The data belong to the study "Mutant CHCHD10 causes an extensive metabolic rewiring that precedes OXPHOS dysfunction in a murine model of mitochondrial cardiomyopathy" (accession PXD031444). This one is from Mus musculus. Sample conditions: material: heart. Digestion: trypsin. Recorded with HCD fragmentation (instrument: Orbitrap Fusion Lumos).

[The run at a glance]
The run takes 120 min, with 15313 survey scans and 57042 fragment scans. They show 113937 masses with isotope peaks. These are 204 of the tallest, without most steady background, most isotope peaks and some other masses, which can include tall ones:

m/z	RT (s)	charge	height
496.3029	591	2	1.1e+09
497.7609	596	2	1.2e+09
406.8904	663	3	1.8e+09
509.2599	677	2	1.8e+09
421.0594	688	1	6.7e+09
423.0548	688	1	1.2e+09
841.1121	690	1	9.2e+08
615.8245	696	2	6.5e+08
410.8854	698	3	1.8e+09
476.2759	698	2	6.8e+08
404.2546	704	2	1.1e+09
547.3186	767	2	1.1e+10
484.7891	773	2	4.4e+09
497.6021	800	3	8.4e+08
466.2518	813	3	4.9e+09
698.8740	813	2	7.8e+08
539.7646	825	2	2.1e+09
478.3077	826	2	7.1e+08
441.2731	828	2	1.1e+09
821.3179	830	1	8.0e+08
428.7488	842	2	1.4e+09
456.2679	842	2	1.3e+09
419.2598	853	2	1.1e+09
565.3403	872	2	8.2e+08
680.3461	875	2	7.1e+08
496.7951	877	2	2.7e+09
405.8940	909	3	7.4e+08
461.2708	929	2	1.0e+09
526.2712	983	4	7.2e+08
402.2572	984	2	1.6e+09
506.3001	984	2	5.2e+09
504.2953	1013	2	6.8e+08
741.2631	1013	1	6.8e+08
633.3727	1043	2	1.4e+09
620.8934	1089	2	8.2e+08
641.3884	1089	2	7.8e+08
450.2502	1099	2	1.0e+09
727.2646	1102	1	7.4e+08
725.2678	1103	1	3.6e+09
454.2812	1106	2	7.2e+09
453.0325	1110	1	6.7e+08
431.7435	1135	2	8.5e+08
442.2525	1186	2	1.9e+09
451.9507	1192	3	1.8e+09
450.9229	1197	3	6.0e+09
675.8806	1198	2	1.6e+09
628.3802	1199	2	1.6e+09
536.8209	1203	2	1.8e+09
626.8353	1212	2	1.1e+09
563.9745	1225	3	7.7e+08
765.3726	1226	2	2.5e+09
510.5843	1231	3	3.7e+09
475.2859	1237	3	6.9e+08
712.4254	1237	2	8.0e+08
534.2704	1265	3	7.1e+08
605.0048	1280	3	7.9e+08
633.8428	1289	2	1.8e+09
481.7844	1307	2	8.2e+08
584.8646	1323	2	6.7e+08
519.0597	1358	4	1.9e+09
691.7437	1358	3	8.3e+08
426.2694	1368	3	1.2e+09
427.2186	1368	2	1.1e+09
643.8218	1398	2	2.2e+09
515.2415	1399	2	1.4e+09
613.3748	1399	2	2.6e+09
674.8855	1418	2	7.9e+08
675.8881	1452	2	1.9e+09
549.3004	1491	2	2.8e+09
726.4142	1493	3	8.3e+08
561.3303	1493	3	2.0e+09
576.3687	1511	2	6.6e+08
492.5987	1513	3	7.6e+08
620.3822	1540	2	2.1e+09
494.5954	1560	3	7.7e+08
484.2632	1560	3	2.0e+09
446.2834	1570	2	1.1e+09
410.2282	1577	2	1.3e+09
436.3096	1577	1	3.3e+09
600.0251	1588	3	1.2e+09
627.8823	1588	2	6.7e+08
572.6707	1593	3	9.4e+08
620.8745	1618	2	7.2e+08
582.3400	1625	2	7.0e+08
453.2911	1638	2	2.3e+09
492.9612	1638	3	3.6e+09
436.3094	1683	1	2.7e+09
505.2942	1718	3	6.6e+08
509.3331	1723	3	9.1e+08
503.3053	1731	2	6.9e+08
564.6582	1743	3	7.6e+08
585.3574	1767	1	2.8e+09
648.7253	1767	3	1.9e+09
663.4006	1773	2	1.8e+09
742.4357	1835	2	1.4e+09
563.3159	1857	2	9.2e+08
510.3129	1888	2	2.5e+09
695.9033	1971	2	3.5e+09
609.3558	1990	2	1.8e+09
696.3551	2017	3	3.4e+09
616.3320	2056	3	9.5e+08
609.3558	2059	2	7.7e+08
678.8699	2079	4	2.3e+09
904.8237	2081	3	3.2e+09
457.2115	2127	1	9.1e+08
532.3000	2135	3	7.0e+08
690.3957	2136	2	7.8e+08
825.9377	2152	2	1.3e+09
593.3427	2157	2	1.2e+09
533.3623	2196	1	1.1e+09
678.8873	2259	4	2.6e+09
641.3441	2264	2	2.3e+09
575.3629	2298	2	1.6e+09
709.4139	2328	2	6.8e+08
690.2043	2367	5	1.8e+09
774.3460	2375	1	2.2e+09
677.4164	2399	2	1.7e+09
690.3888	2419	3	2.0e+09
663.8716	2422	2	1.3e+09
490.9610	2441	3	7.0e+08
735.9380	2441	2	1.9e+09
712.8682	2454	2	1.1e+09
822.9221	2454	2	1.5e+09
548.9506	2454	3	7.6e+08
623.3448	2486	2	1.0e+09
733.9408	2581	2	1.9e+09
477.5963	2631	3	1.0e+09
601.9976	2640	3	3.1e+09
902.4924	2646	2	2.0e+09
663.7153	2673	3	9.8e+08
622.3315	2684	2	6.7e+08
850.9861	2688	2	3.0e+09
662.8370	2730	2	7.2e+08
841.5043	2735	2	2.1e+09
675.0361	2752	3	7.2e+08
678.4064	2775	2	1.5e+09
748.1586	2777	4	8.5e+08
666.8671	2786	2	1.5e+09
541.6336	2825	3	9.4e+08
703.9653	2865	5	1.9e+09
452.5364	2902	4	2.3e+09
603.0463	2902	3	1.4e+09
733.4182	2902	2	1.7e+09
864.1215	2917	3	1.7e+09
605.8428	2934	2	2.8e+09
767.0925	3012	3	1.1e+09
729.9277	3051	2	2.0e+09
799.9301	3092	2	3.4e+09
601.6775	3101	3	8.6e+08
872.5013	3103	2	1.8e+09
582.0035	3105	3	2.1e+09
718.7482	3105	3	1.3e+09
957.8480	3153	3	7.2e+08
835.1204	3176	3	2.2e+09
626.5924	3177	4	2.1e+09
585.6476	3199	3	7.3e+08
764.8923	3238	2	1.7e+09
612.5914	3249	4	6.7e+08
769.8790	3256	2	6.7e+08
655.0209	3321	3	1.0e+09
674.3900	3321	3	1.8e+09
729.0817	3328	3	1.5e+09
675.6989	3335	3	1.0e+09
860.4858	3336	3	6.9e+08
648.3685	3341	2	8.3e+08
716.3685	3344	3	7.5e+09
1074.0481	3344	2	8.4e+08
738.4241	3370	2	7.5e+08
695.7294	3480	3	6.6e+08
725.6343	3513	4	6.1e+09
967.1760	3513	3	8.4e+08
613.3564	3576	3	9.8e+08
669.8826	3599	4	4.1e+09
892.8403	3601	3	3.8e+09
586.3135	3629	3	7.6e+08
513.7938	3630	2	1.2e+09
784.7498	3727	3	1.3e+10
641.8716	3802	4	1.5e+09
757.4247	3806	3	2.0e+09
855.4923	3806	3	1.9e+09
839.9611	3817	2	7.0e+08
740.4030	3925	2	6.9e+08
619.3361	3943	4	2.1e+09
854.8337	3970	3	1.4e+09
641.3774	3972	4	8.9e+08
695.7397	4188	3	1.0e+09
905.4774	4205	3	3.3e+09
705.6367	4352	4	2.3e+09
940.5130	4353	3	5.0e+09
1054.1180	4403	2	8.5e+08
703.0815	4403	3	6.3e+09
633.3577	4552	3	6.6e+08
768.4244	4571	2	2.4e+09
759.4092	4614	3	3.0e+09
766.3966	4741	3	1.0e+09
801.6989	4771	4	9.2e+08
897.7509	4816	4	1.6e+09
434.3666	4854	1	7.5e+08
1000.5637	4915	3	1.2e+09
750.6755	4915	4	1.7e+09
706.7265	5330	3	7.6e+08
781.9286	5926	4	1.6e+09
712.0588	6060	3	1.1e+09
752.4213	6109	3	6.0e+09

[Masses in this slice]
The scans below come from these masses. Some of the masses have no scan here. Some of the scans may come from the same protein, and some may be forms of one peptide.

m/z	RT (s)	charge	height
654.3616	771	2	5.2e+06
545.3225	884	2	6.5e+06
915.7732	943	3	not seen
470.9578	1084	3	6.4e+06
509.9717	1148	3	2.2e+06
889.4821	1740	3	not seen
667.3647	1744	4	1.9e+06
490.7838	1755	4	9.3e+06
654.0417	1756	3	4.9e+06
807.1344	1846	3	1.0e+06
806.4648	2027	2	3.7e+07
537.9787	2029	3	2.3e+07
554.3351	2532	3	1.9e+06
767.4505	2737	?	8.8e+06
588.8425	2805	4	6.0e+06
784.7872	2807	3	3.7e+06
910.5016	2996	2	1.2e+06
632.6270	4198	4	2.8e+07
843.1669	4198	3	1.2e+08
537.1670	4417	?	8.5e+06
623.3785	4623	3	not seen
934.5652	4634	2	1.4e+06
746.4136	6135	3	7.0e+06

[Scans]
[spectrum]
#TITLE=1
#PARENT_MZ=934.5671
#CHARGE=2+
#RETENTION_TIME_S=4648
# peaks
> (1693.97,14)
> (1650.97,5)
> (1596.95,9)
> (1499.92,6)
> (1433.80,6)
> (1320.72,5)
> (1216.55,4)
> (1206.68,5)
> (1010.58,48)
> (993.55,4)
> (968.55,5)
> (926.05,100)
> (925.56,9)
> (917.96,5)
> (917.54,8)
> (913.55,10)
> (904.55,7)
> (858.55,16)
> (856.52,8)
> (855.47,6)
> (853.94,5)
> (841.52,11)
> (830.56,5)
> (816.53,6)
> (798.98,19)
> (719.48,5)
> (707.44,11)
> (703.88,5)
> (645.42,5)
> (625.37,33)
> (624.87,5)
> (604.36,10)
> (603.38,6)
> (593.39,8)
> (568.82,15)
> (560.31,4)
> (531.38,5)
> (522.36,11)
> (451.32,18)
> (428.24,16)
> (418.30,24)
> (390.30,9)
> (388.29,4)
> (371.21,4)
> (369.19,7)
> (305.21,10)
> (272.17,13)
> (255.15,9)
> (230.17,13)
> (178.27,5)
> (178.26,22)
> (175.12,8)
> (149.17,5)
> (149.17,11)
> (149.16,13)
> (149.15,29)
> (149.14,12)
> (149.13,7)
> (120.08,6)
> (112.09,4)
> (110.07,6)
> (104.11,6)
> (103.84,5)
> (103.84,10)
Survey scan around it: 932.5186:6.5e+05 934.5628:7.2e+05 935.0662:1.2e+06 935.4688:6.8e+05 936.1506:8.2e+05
Candidates:
#1 [TMTpro]-ILNGRPPLGFLNPR (very likely)
Protein: Tripeptidyl-peptidase 1 (Tpp1, O89023)
Annotation: y(1)+ = 175.12 | y(2)+ = 272.17 | y(9)+ = 1010.58 | b(1)+ = 418.30 | b(2)+ = 531.38 | b(3)+ = 645.42 | b(5)+ = 858.55 | b(12)+ = 1596.95 | b(12)++ = 798.98 | y(2)-NH3+ = 255.15 | y(3)-NH3+ = 369.19 | y(9)-NH3+ = 993.55 | y(11)-NH3+ = 1206.68 | y(12)-NH3+ = 1320.72 | y(13)-NH3+ = 1433.80 | b(5)-NH3+ = 841.52 | b(9)-NH3++ = 603.38 | a(1)+ = 390.30 | a(5)+ = 830.56 | precursor-H2O++ = 925.56 | precursor-NH3++ = 926.05 | int(PPLGFL) = 625.37 | imm R-NH3 = 112.09 | imm F = 120.08 | cleaved tag = 305.21

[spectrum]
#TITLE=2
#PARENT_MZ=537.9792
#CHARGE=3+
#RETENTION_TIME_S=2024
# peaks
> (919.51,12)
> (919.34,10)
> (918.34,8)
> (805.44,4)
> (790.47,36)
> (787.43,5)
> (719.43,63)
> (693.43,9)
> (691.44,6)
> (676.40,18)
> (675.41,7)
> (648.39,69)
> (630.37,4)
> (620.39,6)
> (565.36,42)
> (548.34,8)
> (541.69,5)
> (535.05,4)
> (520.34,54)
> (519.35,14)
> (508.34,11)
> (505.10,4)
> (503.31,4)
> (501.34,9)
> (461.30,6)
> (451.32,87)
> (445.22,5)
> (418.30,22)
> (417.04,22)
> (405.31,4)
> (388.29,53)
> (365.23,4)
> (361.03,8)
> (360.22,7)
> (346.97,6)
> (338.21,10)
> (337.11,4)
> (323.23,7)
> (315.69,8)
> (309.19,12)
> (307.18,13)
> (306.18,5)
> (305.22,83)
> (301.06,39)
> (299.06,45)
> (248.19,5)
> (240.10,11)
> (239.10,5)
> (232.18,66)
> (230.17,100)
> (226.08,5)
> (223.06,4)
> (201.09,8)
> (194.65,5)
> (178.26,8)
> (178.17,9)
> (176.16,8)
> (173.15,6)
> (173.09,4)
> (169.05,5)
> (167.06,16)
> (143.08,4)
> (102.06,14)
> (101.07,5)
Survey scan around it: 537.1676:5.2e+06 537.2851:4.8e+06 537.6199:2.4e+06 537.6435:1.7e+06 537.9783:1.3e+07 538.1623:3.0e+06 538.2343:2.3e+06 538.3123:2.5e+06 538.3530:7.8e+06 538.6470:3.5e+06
Candidates:
#1 [TMTpro]-LTEAAEQNK[TMTpro] (near certain)
Protein: Neurofilament medium polypeptide (Nefm, P08553)
Annotation: y(1)+ = 451.32 | y(2)+ = 565.36 | y(3)+ = 693.43 | b(1)+ = 418.30 | b(2)+ = 519.35 | b(3)+ = 648.39 | b(4)+ = 719.43 | b(5)+ = 790.47 | b(6)+ = 919.51 | y(2)-NH3+ = 548.34 | y(3)-NH3+ = 676.40 | y(4)-NH3+ = 805.44 | b(2)-H2O+ = 501.34 | a(3)+ = 620.39 | a(4)+ = 691.44 | imm Q = 101.07 | imm E = 102.06 | cleaved tag = 305.22

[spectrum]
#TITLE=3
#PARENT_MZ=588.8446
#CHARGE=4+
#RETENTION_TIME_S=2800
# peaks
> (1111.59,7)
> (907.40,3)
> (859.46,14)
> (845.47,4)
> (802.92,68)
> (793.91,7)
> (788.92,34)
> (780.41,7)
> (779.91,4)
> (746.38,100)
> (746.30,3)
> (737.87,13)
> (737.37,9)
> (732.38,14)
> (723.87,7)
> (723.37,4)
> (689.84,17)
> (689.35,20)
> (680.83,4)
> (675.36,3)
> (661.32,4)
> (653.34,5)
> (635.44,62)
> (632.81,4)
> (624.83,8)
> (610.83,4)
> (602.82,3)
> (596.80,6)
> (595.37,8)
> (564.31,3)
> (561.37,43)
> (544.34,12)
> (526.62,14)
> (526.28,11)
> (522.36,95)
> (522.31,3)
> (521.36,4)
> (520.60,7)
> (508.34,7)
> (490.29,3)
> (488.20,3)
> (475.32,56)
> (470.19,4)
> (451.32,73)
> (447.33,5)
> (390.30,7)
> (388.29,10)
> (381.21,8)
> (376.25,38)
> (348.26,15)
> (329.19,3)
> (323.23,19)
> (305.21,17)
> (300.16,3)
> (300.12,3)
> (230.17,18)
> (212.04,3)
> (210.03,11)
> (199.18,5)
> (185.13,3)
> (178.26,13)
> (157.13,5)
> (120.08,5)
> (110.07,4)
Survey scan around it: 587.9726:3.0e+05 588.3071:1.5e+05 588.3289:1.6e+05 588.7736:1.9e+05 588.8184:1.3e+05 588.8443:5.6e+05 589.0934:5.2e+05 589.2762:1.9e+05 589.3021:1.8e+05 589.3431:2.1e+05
Candidates:
#1 LGETYK[TMTpro]DHENIIIAK[TMTpro] (near certain)
Protein: Protein disulfide-isomerase (P4hb, P09103)
Annotation: y(1)+ = 451.32 | y(2)+ = 522.36 | y(3)+ = 635.44 | b(3)+ = 300.16 | b(7)+ = 1111.59 | b(8)++ = 624.83 | b(9)++ = 689.35 | b(10)++ = 746.38 | b(11)++ = 802.92 | b(12)++ = 859.46 | y(7)-NH3++ = 544.34 | b(10)-H2O++ = 737.37 | b(10)-NH3++ = 737.87 | b(11)-H2O++ = 793.91 | int(IA-CO) = 157.13 | int(IA) = 185.13 | imm H = 110.07 | cleaved tag = 305.21

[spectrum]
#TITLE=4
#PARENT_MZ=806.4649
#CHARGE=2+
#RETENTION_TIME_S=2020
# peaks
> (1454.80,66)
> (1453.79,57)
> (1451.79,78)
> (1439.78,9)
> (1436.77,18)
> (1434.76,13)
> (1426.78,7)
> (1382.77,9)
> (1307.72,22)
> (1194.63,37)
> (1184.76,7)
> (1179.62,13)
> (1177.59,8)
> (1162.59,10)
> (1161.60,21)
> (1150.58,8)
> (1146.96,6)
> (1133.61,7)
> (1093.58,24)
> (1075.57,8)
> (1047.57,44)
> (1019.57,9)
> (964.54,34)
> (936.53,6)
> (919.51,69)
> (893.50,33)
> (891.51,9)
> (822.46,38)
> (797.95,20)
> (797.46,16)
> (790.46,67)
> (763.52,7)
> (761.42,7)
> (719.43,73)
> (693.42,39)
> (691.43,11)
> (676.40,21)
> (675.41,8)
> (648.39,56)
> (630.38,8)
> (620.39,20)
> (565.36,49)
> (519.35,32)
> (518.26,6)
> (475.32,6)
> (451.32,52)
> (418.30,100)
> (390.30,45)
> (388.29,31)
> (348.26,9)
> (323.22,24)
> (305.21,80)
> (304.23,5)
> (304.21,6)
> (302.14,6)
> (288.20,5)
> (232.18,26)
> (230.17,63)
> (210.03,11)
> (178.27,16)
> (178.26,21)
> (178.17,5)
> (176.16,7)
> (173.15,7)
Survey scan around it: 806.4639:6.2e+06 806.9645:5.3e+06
The same neutral mass as scan 2, at another charge and at about the same time. Recurring here: that scan's b(2)+, b(3)+, b(4)+, b(5)+, b(6)+, y(1)+, y(2)+ and y(3)+.
Candidates:
#1 [TMTpro]-LTEAAEQNK[TMTpro] (near certain)
Protein: Neurofilament medium polypeptide (Nefm, P08553)
Annotation: y(1)+ = 451.32 | y(2)+ = 565.36 | y(3)+ = 693.42 | y(4)+ = 822.46 | y(5)+ = 893.50 | y(6)+ = 964.54 | y(7)+ = 1093.58 | y(8)+ = 1194.63 | b(1)+ = 418.30 | b(2)+ = 519.35 | b(3)+ = 648.39 | b(4)+ = 719.43 | b(5)+ = 790.46 | b(6)+ = 919.51 | b(7)+ = 1047.57 | b(8)+ = 1161.60 | y(3)-H2O+ = 675.41 | y(3)-NH3+ = 676.40 | y(7)-H2O+ = 1075.57 | y(8)-NH3+ = 1177.59 | b(3)-H2O+ = 630.38 | a(1)+ = 390.30 | a(3)+ = 620.39 | a(4)+ = 691.43 | a(6)+ = 891.51 | a(7)+ = 1019.57 | a(8)+ = 1133.61 | precursor-H2O++ = 797.46 | precursor-NH3++ = 797.95 | int(TEA) = 302.14 | cleaved tag = 305.21

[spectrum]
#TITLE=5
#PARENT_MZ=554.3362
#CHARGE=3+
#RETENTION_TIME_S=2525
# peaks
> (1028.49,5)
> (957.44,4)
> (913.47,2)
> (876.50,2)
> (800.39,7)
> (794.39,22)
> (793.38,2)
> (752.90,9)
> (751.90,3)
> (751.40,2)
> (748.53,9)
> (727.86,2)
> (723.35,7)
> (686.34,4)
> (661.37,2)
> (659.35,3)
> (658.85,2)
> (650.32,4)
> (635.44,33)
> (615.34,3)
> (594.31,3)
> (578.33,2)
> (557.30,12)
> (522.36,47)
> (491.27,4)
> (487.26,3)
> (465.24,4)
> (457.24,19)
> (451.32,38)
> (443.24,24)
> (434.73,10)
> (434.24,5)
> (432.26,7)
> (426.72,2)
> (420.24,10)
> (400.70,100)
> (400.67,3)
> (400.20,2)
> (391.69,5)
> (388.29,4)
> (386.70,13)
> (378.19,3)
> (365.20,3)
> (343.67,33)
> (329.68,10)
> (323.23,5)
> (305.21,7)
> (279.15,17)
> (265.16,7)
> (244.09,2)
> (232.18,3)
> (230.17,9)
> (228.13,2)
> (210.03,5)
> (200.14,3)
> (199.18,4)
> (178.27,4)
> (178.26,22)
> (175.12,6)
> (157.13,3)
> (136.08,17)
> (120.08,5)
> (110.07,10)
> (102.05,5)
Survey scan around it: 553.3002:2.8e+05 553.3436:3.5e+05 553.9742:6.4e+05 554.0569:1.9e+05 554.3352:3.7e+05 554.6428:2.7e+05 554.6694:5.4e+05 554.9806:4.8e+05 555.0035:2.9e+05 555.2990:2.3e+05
Against scan 3, this peptide measures about 691.36 Da lighter. The peaks in common include that scan's y(1)+, y(2)+ and y(3)+. Shifted by that mass, divided by the ion's charge: scan 3's b(7)+ to 420.24 (b(1)+ here), b(8)++ to 279.15 (b(2)++ here), b(9)++ to 343.67 (b(3)++ here), b(10)++ to 400.70 (b(4)++ here), b(11)++ to 457.24 (b(5)++ here).
Candidates:
#1 [TMTpro]-DHENIIIAK[TMTpro] (near certain)
Protein: Protein disulfide-isomerase (P4hb, P09103)
Annotation: y(1)+ = 451.32 | y(2)+ = 522.36 | y(3)+ = 635.44 | y(4)+ = 748.53 | b(1)+ = 420.24 | b(2)+ = 557.30 | b(2)++ = 279.15 | b(3)+ = 686.34 | b(3)++ = 343.67 | b(4)+ = 800.39 | b(4)++ = 400.70 | b(5)+ = 913.47 | b(5)++ = 457.24 | b(4)-H2O++ = 391.69 | int(NI-CO) = 200.14 | int(NI) = 228.13 | int(EN) = 244.09 | imm E = 102.05 | imm H = 110.07 | cleaved tag = 305.21
Probable co-eluting peptide: [TMTpro]-SSDEAYAIAK[TMTpro], charge 3, m/z 554.98; its peaks: b(3)+ = 594.31 | b(4)+ = 723.35 | b(5)+ = 794.39 | b(6)+ = 957.44 | b(7)+ = 1028.49

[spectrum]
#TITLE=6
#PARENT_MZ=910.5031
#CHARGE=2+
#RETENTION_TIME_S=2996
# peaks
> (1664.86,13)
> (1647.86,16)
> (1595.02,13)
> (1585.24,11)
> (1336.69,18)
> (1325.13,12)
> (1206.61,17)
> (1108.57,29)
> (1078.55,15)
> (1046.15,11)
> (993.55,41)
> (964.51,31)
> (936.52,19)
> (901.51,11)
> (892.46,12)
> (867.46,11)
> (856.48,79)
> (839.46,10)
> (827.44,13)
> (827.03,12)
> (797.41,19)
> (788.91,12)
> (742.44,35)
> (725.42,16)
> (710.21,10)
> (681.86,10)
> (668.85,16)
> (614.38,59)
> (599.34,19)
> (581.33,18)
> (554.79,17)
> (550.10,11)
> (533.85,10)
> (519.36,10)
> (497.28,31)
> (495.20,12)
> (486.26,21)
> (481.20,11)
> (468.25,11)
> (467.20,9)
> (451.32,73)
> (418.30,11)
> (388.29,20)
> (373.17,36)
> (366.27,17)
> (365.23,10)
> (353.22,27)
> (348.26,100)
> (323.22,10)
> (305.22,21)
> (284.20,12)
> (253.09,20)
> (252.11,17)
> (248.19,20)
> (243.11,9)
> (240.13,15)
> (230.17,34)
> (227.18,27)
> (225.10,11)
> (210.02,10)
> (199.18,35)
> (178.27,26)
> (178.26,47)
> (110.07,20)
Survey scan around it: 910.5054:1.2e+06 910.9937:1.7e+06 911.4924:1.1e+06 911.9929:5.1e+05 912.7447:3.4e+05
Candidates: no reliable match

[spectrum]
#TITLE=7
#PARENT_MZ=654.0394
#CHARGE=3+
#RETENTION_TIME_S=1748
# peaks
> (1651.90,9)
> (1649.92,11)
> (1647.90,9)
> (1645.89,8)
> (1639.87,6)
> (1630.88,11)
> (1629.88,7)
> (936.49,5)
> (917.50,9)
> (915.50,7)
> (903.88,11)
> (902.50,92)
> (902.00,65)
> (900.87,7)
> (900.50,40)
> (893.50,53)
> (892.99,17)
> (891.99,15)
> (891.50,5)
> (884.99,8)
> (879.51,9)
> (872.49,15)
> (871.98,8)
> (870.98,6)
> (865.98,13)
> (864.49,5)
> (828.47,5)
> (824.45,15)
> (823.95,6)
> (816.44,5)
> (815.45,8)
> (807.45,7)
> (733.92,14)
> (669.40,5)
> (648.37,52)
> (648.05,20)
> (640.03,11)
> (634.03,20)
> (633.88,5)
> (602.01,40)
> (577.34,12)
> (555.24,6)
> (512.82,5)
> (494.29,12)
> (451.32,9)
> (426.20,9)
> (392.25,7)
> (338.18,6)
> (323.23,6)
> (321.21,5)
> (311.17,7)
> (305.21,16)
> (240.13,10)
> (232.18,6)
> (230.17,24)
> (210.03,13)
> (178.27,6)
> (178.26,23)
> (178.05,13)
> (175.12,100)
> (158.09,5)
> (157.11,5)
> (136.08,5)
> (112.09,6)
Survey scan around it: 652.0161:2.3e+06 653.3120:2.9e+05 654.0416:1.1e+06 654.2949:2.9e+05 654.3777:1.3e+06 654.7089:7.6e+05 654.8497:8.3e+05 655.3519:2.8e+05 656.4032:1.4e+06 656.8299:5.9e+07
Candidates:
#1 [TMTpro]-SAK[TMTpro]EEIAEYRR (very likely)
Protein: Neurofilament medium polypeptide (Nefm, P08553)
Annotation: y(1)+ = 175.12 | y(3)+ = 494.29 | y(6)+ = 807.45 | y(7)+ = 936.49 | b(1)+ = 392.25 | b(4)++ = 512.82 | b(5)++ = 577.34 | b(6)++ = 633.88 | b(7)++ = 669.40 | b(8)++ = 733.92 | b(9)+ = 1629.88 | b(9)++ = 815.45 | b(10)++ = 893.50 | y(1)-H2O+ = 157.11 | y(1)-NH3+ = 158.09 | b(10)-NH3++ = 884.99 | precursor-H2O+++ = 648.05 | precursor-NH3+++ = 648.37 | imm R-NH3 = 112.09 | imm Y = 136.08 | cleaved tag = 305.21 | b(9)+ 13C = 1630.88

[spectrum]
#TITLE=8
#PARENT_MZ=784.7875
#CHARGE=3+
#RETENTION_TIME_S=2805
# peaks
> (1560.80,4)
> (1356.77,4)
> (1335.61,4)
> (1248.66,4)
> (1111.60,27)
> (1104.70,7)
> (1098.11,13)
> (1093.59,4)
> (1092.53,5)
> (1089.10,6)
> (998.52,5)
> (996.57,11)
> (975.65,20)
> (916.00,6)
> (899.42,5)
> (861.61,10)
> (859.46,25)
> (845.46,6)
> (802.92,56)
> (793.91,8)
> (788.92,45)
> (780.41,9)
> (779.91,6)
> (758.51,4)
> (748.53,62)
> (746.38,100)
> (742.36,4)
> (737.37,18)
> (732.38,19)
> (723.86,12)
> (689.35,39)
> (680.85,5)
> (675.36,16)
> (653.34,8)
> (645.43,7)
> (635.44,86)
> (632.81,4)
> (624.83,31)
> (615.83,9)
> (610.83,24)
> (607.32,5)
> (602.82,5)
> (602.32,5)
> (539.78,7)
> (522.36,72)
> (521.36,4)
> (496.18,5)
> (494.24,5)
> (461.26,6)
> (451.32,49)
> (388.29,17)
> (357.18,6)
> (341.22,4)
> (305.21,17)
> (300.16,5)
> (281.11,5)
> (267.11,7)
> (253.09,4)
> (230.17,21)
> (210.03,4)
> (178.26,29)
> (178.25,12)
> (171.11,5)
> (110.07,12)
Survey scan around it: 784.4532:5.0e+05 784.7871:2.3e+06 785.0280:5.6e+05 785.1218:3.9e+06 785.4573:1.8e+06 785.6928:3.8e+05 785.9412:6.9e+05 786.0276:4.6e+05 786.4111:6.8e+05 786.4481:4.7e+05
The same neutral mass as scan 3, in a different charge state and at about the same time. Shared peaks include scan 3's b(8)++, b(9)++, b(10)++, b(11)++, b(12)++, y(1)+, y(2)+ and y(3)+.
Candidates:
#1 LGETYK[TMTpro]DHENIIIAK[TMTpro] (near certain)
Protein: Protein disulfide-isomerase (P4hb, P09103)
Annotation: y(1)+ = 451.32 | y(2)+ = 522.36 | y(3)+ = 635.44 | y(4)+ = 748.53 | y(5)+ = 861.61 | y(6)+ = 975.65 | y(7)+ = 1104.70 | y(9)+ = 1356.77 | b(2)+ = 171.11 | b(3)+ = 300.16 | b(6)+ = 996.57 | b(7)+ = 1111.60 | b(8)+ = 1248.66 | b(8)++ = 624.83 | b(9)++ = 689.35 | b(10)++ = 746.38 | b(11)++ = 802.92 | b(12)++ = 859.46 | b(13)++ = 916.00 | b(7)-H2O+ = 1093.59 | b(8)-H2O++ = 615.83 | b(9)-NH3++ = 680.85 | b(10)-H2O++ = 737.37 | b(11)-H2O++ = 793.91 | int(DH) = 253.09 | int(HE) = 267.11 | int(NII) = 341.22 | int(ENI) = 357.18 | int(HENI) = 494.24 | int(DHEN) = 496.18 | imm H = 110.07 | cleaved tag = 305.21

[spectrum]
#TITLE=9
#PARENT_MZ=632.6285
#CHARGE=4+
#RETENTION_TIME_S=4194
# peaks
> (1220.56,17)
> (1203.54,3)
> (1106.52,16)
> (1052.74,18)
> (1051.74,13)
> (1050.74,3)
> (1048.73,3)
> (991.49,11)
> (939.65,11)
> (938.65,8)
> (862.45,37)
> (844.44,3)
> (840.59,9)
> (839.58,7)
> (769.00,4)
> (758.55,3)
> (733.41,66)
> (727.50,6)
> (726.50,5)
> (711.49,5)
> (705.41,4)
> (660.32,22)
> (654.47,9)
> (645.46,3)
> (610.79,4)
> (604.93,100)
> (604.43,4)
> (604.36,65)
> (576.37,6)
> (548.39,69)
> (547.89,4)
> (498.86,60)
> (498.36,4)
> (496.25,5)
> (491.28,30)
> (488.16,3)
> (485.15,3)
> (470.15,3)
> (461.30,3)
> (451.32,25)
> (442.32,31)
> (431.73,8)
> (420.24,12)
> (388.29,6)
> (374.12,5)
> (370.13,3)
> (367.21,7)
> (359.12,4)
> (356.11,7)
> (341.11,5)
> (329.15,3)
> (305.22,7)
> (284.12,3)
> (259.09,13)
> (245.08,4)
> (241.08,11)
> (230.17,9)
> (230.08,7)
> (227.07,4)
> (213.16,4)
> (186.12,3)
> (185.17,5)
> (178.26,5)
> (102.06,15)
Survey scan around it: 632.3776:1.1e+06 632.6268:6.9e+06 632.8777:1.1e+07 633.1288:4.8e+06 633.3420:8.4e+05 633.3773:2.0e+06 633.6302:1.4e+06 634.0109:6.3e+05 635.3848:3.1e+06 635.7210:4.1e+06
Candidates:
#1 [TMTpro]-DALEEEDNVLVLK[TMTpro]K[TMTpro] (near certain)
Protein: Protein disulfide-isomerase (P4hb, P09103)
Annotation: y(1)+ = 451.32 | y(2)++ = 442.32 | y(3)++ = 498.86 | y(4)++ = 548.39 | y(5)++ = 604.93 | y(6)++ = 654.47 | y(7)++ = 711.49 | y(8)++ = 769.00 | b(1)+ = 420.24 | b(2)+ = 491.28 | b(3)+ = 604.36 | b(4)+ = 733.41 | b(5)+ = 862.45 | b(6)+ = 991.49 | b(7)+ = 1106.52 | b(8)+ = 1220.56 | b(5)-H2O+ = 844.44 | b(8)-NH3+ = 1203.54 | a(3)+ = 576.37 | a(4)+ = 705.41 | int(VL-CO) = 185.17 | int(VL) = 213.16 | int(ED-H2O) = 227.07 | int(DN) = 230.08 | int(EE-H2O) = 241.08 | int(ED) = 245.08 | int(EE) = 259.09 | int(DNV) = 329.15 | int(EDN-H2O) = 341.11 | int(EED-H2O) = 356.11 | int(EDN) = 359.12 | int(EED) = 374.12 | int(EEDN) = 488.16 | int(VLK[TMTpro]) = 645.46 | int(LVLK[TMTpro]) = 758.55 | imm E = 102.06 | cleaved tag = 305.22

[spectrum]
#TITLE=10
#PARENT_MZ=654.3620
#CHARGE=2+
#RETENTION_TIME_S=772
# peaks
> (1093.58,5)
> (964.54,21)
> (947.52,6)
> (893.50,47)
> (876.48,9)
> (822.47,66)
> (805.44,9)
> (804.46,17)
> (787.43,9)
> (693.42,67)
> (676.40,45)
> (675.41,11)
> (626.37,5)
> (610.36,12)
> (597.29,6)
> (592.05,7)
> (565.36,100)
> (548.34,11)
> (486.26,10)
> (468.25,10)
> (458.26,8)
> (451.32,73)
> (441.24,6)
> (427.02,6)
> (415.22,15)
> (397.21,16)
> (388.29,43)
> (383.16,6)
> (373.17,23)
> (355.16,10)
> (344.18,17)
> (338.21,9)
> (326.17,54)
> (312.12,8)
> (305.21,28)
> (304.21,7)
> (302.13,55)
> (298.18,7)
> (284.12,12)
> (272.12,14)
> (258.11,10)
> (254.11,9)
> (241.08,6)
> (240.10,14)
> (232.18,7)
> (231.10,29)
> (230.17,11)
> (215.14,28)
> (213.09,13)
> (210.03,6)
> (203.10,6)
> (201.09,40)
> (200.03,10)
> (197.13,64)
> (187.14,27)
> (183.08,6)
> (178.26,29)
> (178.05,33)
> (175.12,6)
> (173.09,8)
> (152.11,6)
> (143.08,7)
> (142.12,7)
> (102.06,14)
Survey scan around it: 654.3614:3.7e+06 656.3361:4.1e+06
Against scan 4, this peptide measures about 304.21 Da lighter. The peaks in common include that scan's y(1)+, y(2)+, y(3)+, y(4)+, y(5)+, y(6)+ and y(7)+. Moved by the same mass: that scan's b(2)+ to 215.14, b(3)+ to 344.18, b(4)+ to 415.22, b(5)+ to 486.26.
Candidates:
#1 LTEAAEQNK[TMTpro] (near certain)
Protein: Neurofilament medium polypeptide (Nefm, P08553)
Annotation: y(1)+ = 451.32 | y(2)+ = 565.36 | y(3)+ = 693.42 | y(4)+ = 822.47 | y(5)+ = 893.50 | y(6)+ = 964.54 | y(7)+ = 1093.58 | b(2)+ = 215.14 | b(3)+ = 344.18 | b(4)+ = 415.22 | b(5)+ = 486.26 | y(2)-NH3+ = 548.34 | y(3)-H2O+ = 675.41 | y(3)-NH3+ = 676.40 | y(4)-H2O+ = 804.46 | y(4)-NH3+ = 805.44 | y(5)-NH3+ = 876.48 | y(6)-NH3+ = 947.52 | b(2)-H2O+ = 197.13 | b(3)-H2O+ = 326.17 | b(4)-H2O+ = 397.21 | b(5)-H2O+ = 468.25 | b(6)-H2O+ = 597.29 | a(2)+ = 187.14 | a(5)+ = 458.26 | int(AA) = 143.08 | int(EA-CO) = 173.09 | int(EA-H2O) = 183.08 | int(EA) = 201.09 | int(TE-CO) = 203.10 | int(TE-H2O) = 213.09 | int(TE) = 231.10 | int(EQ-H2O) = 240.10 | int(EAA-H2O) = 254.11 | int(EQ) = 258.11 | int(EAA) = 272.12 | int(TEA-H2O) = 284.12 | int(TEA) = 302.13 | int(TEAA) = 373.17 | imm E = 102.06 | cleaved tag = 305.21

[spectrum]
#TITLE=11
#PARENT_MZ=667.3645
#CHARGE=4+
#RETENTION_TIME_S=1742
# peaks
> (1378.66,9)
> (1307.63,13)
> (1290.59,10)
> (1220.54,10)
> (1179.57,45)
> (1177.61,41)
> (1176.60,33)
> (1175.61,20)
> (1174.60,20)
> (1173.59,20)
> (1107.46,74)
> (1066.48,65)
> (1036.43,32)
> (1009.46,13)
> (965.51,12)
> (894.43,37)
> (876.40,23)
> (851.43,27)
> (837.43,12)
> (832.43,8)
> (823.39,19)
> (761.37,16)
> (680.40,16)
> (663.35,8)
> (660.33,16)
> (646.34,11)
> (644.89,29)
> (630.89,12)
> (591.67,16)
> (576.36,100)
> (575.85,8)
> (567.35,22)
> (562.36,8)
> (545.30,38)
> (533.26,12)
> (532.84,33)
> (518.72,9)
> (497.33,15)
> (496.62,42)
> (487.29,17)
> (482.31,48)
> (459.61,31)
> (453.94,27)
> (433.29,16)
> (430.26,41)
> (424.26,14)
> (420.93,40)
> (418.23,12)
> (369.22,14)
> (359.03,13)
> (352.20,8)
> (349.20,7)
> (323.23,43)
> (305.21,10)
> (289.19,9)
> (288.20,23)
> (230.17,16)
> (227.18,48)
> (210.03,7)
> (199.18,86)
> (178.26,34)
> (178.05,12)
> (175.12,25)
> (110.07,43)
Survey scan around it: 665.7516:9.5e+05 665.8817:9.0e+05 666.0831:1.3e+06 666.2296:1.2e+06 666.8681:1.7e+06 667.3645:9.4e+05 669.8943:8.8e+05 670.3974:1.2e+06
Candidates:
#1 [TMTpro]-QK[TMTpro]QASHAQLGDAYDQEIR (very likely)
Protein: Neurofilament medium polypeptide (Nefm, P08553)
Annotation: y(1)+ = 175.12 | y(2)+ = 288.20 | y(4)+ = 545.30 | y(5)+ = 660.33 | y(6)+ = 823.39 | y(7)+ = 894.43 | y(8)+ = 1009.46 | y(9)+ = 1066.48 | y(10)+ = 1179.57 | y(11)+ = 1307.63 | y(12)+ = 1378.66 | b(2)++ = 433.29 | b(3)++ = 497.33 | b(4)++ = 532.84 | b(5)++ = 576.36 | b(6)++ = 644.89 | b(6)+++ = 430.26 | b(7)++ = 680.40 | b(7)+++ = 453.94 | b(8)+++ = 496.62 | b(11)+++ = 591.67 | y(11)-NH3+ = 1290.59 | b(5)-H2O++ = 567.35 | imm H = 110.07 | cleaved tag = 305.21

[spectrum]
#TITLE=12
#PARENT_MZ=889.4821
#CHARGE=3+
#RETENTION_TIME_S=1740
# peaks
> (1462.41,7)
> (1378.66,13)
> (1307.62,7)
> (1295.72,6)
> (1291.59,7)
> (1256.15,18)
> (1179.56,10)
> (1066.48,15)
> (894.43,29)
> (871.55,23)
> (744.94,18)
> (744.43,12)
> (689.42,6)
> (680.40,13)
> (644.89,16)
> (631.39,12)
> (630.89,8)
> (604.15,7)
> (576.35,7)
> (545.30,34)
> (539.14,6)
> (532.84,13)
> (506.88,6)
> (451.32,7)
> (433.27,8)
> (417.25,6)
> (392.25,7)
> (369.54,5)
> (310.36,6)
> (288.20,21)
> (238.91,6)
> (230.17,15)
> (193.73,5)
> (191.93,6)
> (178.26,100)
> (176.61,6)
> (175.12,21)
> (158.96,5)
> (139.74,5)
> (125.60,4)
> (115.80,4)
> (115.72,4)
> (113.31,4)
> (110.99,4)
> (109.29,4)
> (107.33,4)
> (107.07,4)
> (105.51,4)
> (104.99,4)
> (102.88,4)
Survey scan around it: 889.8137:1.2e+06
Same neutral mass as scan 11, in a different charge state and at about the same time. The peaks in common include that scan's y(1)+, y(2)+, y(4)+, y(7)+, y(9)+, y(10)+, y(11)+ and y(12)+.
Candidates:
#1 [TMTpro]-QK[TMTpro]QASHAQLGDAYDQEIR (near certain)
Protein: Neurofilament medium polypeptide (Nefm, P08553)
Annotation: y(1)+ = 175.12 | y(2)+ = 288.20 | y(3)+ = 417.25 | y(4)+ = 545.30 | y(7)+ = 894.43 | y(9)+ = 1066.48 | y(10)+ = 1179.56 | y(11)+ = 1307.62 | y(12)+ = 1378.66 | b(1)+ = 433.27 | b(4)++ = 532.84 | b(5)++ = 576.35 | b(6)++ = 644.89 | b(7)++ = 680.40 | b(8)++ = 744.43 | b(8)++ 13C = 744.94

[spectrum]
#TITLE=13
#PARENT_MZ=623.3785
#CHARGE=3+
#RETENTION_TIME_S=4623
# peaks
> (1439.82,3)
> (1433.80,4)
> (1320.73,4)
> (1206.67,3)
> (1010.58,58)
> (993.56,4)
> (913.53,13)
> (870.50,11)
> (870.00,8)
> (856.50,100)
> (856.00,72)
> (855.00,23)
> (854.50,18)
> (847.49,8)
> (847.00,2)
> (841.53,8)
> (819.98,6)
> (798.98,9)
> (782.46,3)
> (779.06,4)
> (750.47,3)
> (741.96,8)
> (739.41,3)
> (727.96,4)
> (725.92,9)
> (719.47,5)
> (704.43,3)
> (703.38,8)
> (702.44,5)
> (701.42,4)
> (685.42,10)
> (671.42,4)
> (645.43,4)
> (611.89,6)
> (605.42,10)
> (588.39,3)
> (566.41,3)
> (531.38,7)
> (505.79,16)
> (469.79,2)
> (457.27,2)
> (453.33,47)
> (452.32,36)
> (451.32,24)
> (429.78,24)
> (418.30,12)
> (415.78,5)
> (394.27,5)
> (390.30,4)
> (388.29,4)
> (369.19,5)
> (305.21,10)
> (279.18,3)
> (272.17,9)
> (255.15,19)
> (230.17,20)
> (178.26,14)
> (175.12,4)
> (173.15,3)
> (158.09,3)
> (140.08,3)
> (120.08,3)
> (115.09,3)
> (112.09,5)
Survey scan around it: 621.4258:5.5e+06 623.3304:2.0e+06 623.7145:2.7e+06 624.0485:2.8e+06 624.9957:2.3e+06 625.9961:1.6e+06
Same neutral mass as scan 1, in a different charge state and at about the same time. Recurring here: that scan's b(1)+, b(2)+, b(3)+, b(12)++, y(1)+, y(2)+ and y(9)+.
Candidates:
#1 [TMTpro]-ILNGRPPLGFLNPR (near certain)
Protein: Tripeptidyl-peptidase 1 (Tpp1, O89023)
Annotation: y(1)+ = 175.12 | y(2)+ = 272.17 | y(6)+ = 703.38 | y(8)+ = 913.53 | y(8)++ = 457.27 | y(9)+ = 1010.58 | y(9)++ = 505.79 | y(13)++ = 725.92 | b(1)+ = 418.30 | b(2)+ = 531.38 | b(3)+ = 645.43 | b(5)++ = 429.78 | b(9)++ = 611.89 | b(10)++ = 685.42 | b(11)++ = 741.96 | b(12)++ = 798.98 | y(1)-NH3+ = 158.09 | y(2)-NH3+ = 255.15 | y(3)-NH3+ = 369.19 | y(9)-NH3+ = 993.56 | y(11)-NH3+ = 1206.67 | y(12)-NH3+ = 1320.73 | y(13)-NH3+ = 1433.80 | b(5)-NH3+ = 841.53 | b(6)-NH3++ = 469.79 | a(1)+ = 390.30 | imm R-NH3 = 112.09 | imm F = 120.08 | cleaved tag = 305.21

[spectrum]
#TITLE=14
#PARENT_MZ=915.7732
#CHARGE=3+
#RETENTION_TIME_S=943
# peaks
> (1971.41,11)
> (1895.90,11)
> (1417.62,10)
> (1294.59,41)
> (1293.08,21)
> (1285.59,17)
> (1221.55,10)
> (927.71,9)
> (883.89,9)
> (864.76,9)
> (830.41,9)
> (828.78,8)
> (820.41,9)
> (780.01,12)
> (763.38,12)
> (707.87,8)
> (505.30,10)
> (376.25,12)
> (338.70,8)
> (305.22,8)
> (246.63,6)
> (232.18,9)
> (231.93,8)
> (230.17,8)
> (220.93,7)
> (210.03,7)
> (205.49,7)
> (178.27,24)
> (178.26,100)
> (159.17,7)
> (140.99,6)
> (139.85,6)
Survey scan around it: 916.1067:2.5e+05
Candidates:
#1 [TMTpro]-AEEEGGSEEEGSDRSPQESK[TMTpro] (likely)
Protein: Neurofilament medium polypeptide (Nefm, P08553), if the peptide is right
Annotation: b(1)+ = 376.25 | b(2)+ = 505.30 | b(4)+ = 763.38 | b(5)+ = 820.41 | b(14)++ = 883.89 | cleaved tag = 305.22

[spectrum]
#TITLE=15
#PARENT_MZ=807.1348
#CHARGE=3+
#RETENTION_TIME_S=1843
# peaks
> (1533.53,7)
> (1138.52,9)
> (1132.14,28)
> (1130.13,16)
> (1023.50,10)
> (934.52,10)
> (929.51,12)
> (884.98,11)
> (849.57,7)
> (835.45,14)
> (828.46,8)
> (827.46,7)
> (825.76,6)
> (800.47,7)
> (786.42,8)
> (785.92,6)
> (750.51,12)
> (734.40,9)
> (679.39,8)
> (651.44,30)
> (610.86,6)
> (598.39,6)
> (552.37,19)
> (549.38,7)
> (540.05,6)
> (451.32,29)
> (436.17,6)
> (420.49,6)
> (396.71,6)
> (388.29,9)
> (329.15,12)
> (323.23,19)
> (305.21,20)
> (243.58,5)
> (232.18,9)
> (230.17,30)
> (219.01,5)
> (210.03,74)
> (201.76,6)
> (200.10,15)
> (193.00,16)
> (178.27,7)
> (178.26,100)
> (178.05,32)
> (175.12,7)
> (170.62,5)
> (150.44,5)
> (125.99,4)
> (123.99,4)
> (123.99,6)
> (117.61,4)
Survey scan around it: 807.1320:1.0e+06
Candidates:
#1 K[TMTpro]GEDSSDDK[TMTpro]VVVTK[TMTpro] (likely)
#2 [TMTpro]-KGEDSSDDK[TMTpro]VVVTK[TMTpro] (long shot)
Protein: Neurofilament medium polypeptide (Nefm, P08553)
Annotation, assuming the first: y(1)+ = 451.32 | y(2)+ = 552.37 | y(3)+ = 651.44 | y(4)+ = 750.51 | y(5)+ = 849.57 | b(4)+ = 734.40 | b(7)+ = 1023.50 | b(8)+ = 1138.52 | b(9)++ = 785.92 | b(10)++ = 835.45 | b(11)++ = 884.98 | b(12)++ = 934.52 | cleaved tag = 305.21 | b(9)++ 13C = 786.42

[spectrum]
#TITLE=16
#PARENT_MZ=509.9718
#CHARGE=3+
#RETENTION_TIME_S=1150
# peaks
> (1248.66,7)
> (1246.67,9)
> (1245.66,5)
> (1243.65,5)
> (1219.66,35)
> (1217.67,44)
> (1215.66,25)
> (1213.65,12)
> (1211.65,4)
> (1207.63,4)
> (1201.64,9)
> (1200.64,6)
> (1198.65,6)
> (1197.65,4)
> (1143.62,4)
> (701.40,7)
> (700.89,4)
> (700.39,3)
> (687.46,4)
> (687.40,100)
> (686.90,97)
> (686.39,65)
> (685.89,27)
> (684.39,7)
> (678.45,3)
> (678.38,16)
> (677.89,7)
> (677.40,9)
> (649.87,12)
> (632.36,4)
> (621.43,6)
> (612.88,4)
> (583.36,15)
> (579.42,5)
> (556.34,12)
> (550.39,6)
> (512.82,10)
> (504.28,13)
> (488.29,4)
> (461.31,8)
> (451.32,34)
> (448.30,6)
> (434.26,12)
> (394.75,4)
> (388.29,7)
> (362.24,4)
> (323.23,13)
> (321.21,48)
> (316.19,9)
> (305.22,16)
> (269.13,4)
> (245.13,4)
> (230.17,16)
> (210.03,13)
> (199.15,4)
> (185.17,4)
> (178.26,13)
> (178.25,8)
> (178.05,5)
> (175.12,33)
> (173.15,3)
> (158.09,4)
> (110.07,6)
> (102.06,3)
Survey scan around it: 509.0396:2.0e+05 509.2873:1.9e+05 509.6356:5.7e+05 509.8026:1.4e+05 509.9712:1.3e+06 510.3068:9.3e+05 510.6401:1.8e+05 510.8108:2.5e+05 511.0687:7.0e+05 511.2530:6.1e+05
Candidates:
#1 [TMTpro]-GTK[TMTpro]ESLER (very likely)
Protein: Neurofilament medium polypeptide (Nefm, P08553)
Annotation: y(1)+ = 175.12 | y(4)+ = 504.28 | b(1)+ = 362.24 | b(3)++ = 448.30 | b(4)++ = 512.82 | b(5)++ = 556.34 | b(6)++ = 612.88 | b(7)++ = 677.40 | y(1)-NH3+ = 158.09 | imm E = 102.06 | cleaved tag = 305.22

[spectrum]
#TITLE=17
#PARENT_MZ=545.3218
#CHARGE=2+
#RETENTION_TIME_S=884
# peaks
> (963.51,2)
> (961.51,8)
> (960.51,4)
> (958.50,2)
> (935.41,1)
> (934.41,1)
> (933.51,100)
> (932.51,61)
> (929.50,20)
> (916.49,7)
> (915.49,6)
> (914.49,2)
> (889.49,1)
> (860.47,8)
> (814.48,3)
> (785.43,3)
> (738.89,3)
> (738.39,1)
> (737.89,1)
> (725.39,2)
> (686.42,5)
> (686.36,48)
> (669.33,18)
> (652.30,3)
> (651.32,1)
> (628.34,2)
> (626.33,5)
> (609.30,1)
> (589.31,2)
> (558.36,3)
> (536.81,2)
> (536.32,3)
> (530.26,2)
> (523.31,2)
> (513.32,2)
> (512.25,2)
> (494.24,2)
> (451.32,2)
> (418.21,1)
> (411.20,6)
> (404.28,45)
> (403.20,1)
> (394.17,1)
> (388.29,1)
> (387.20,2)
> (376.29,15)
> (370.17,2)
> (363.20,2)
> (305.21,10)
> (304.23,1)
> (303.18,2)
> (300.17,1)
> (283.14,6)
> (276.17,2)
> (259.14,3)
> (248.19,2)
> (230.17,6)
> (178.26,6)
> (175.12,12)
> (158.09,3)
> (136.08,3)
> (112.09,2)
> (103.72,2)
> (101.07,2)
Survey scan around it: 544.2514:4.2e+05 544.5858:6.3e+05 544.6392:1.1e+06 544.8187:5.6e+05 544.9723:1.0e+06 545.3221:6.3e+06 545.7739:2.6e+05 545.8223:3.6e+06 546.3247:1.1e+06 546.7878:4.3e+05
Candidates:
#1 [TMTpro]-VPGQQTR (near certain)
Protein: Ectonucleoside triphosphate diphosphohydrolase 2 (Entpd2, O55026)
Annotation: y(1)+ = 175.12 | y(2)+ = 276.17 | y(5)+ = 589.31 | y(6)+ = 686.36 | b(1)+ = 404.28 | b(3)+ = 558.36 | b(4)+ = 686.42 | b(5)+ = 814.48 | y(1)-NH3+ = 158.09 | y(2)-NH3+ = 259.14 | y(3)-NH3+ = 387.20 | y(6)-NH3+ = 669.33 | a(1)+ = 376.29 | precursor-H2O++ = 536.32 | precursor-NH3++ = 536.81 | int(PGQ) = 283.14 | int(PGQQ) = 411.20 | int(PGQQT) = 512.25 | imm Q = 101.07 | imm R-NH3 = 112.09 | cleaved tag = 305.21

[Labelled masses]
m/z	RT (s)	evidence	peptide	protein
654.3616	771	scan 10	LTEAAEQNK[TMTpro]	Nefm
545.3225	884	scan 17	[TMTpro]-VPGQQTR	Entpd2
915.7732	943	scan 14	[TMTpro]-AEEEGGSEEEGSDRSPQESK[TMTpro] (uncertain)	Nefm, if the peptide is right
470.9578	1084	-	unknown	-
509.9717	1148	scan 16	[TMTpro]-GTK[TMTpro]ESLER	Nefm
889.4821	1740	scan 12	[TMTpro]-QK[TMTpro]QASHAQLGDAYDQEIR	Nefm
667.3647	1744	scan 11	[TMTpro]-QK[TMTpro]QASHAQLGDAYDQEIR	Nefm
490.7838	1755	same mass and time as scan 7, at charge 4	[TMTpro]-SAK[TMTpro]EEIAEYRR	Nefm
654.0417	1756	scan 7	[TMTpro]-SAK[TMTpro]EEIAEYRR	Nefm
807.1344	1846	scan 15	K[TMTpro]GEDSSDDK[TMTpro]VVVTK[TMTpro] (site uncertain)	Nefm
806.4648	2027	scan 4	[TMTpro]-LTEAAEQNK[TMTpro]	Nefm
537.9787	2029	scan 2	[TMTpro]-LTEAAEQNK[TMTpro]	Nefm
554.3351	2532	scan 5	[TMTpro]-DHENIIIAK[TMTpro]	P4hb
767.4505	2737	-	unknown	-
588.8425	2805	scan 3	LGETYK[TMTpro]DHENIIIAK[TMTpro]	P4hb
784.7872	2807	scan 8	LGETYK[TMTpro]DHENIIIAK[TMTpro]	P4hb
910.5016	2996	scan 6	unknown	-
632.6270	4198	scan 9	[TMTpro]-DALEEEDNVLVLK[TMTpro]K[TMTpro]	P4hb
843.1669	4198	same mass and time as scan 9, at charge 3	[TMTpro]-DALEEEDNVLVLK[TMTpro]K[TMTpro]	P4hb
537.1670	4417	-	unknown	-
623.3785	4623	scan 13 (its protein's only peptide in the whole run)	[TMTpro]-ILNGRPPLGFLNPR	Tpp1 (rests on one peptide)
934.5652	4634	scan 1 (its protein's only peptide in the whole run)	[TMTpro]-ILNGRPPLGFLNPR	Tpp1 (rests on one peptide)
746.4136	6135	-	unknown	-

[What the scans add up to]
- Scans 2, 4, 7, 10, 11, 12, 15 and 16: 5 peptides of Neurofilament medium polypeptide (Nefm, P08553). These scans cover residues 136-153, 297-305, 310-320, 334-341 and 775-788 of its 848 residues. Scan 14 may belong here too.
- Scans 3, 5, 8 and 9: 3 peptides of Protein disulfide-isomerase (P4hb, P09103). These scans cover residues 20-33 and 412-426 of its 509 residues.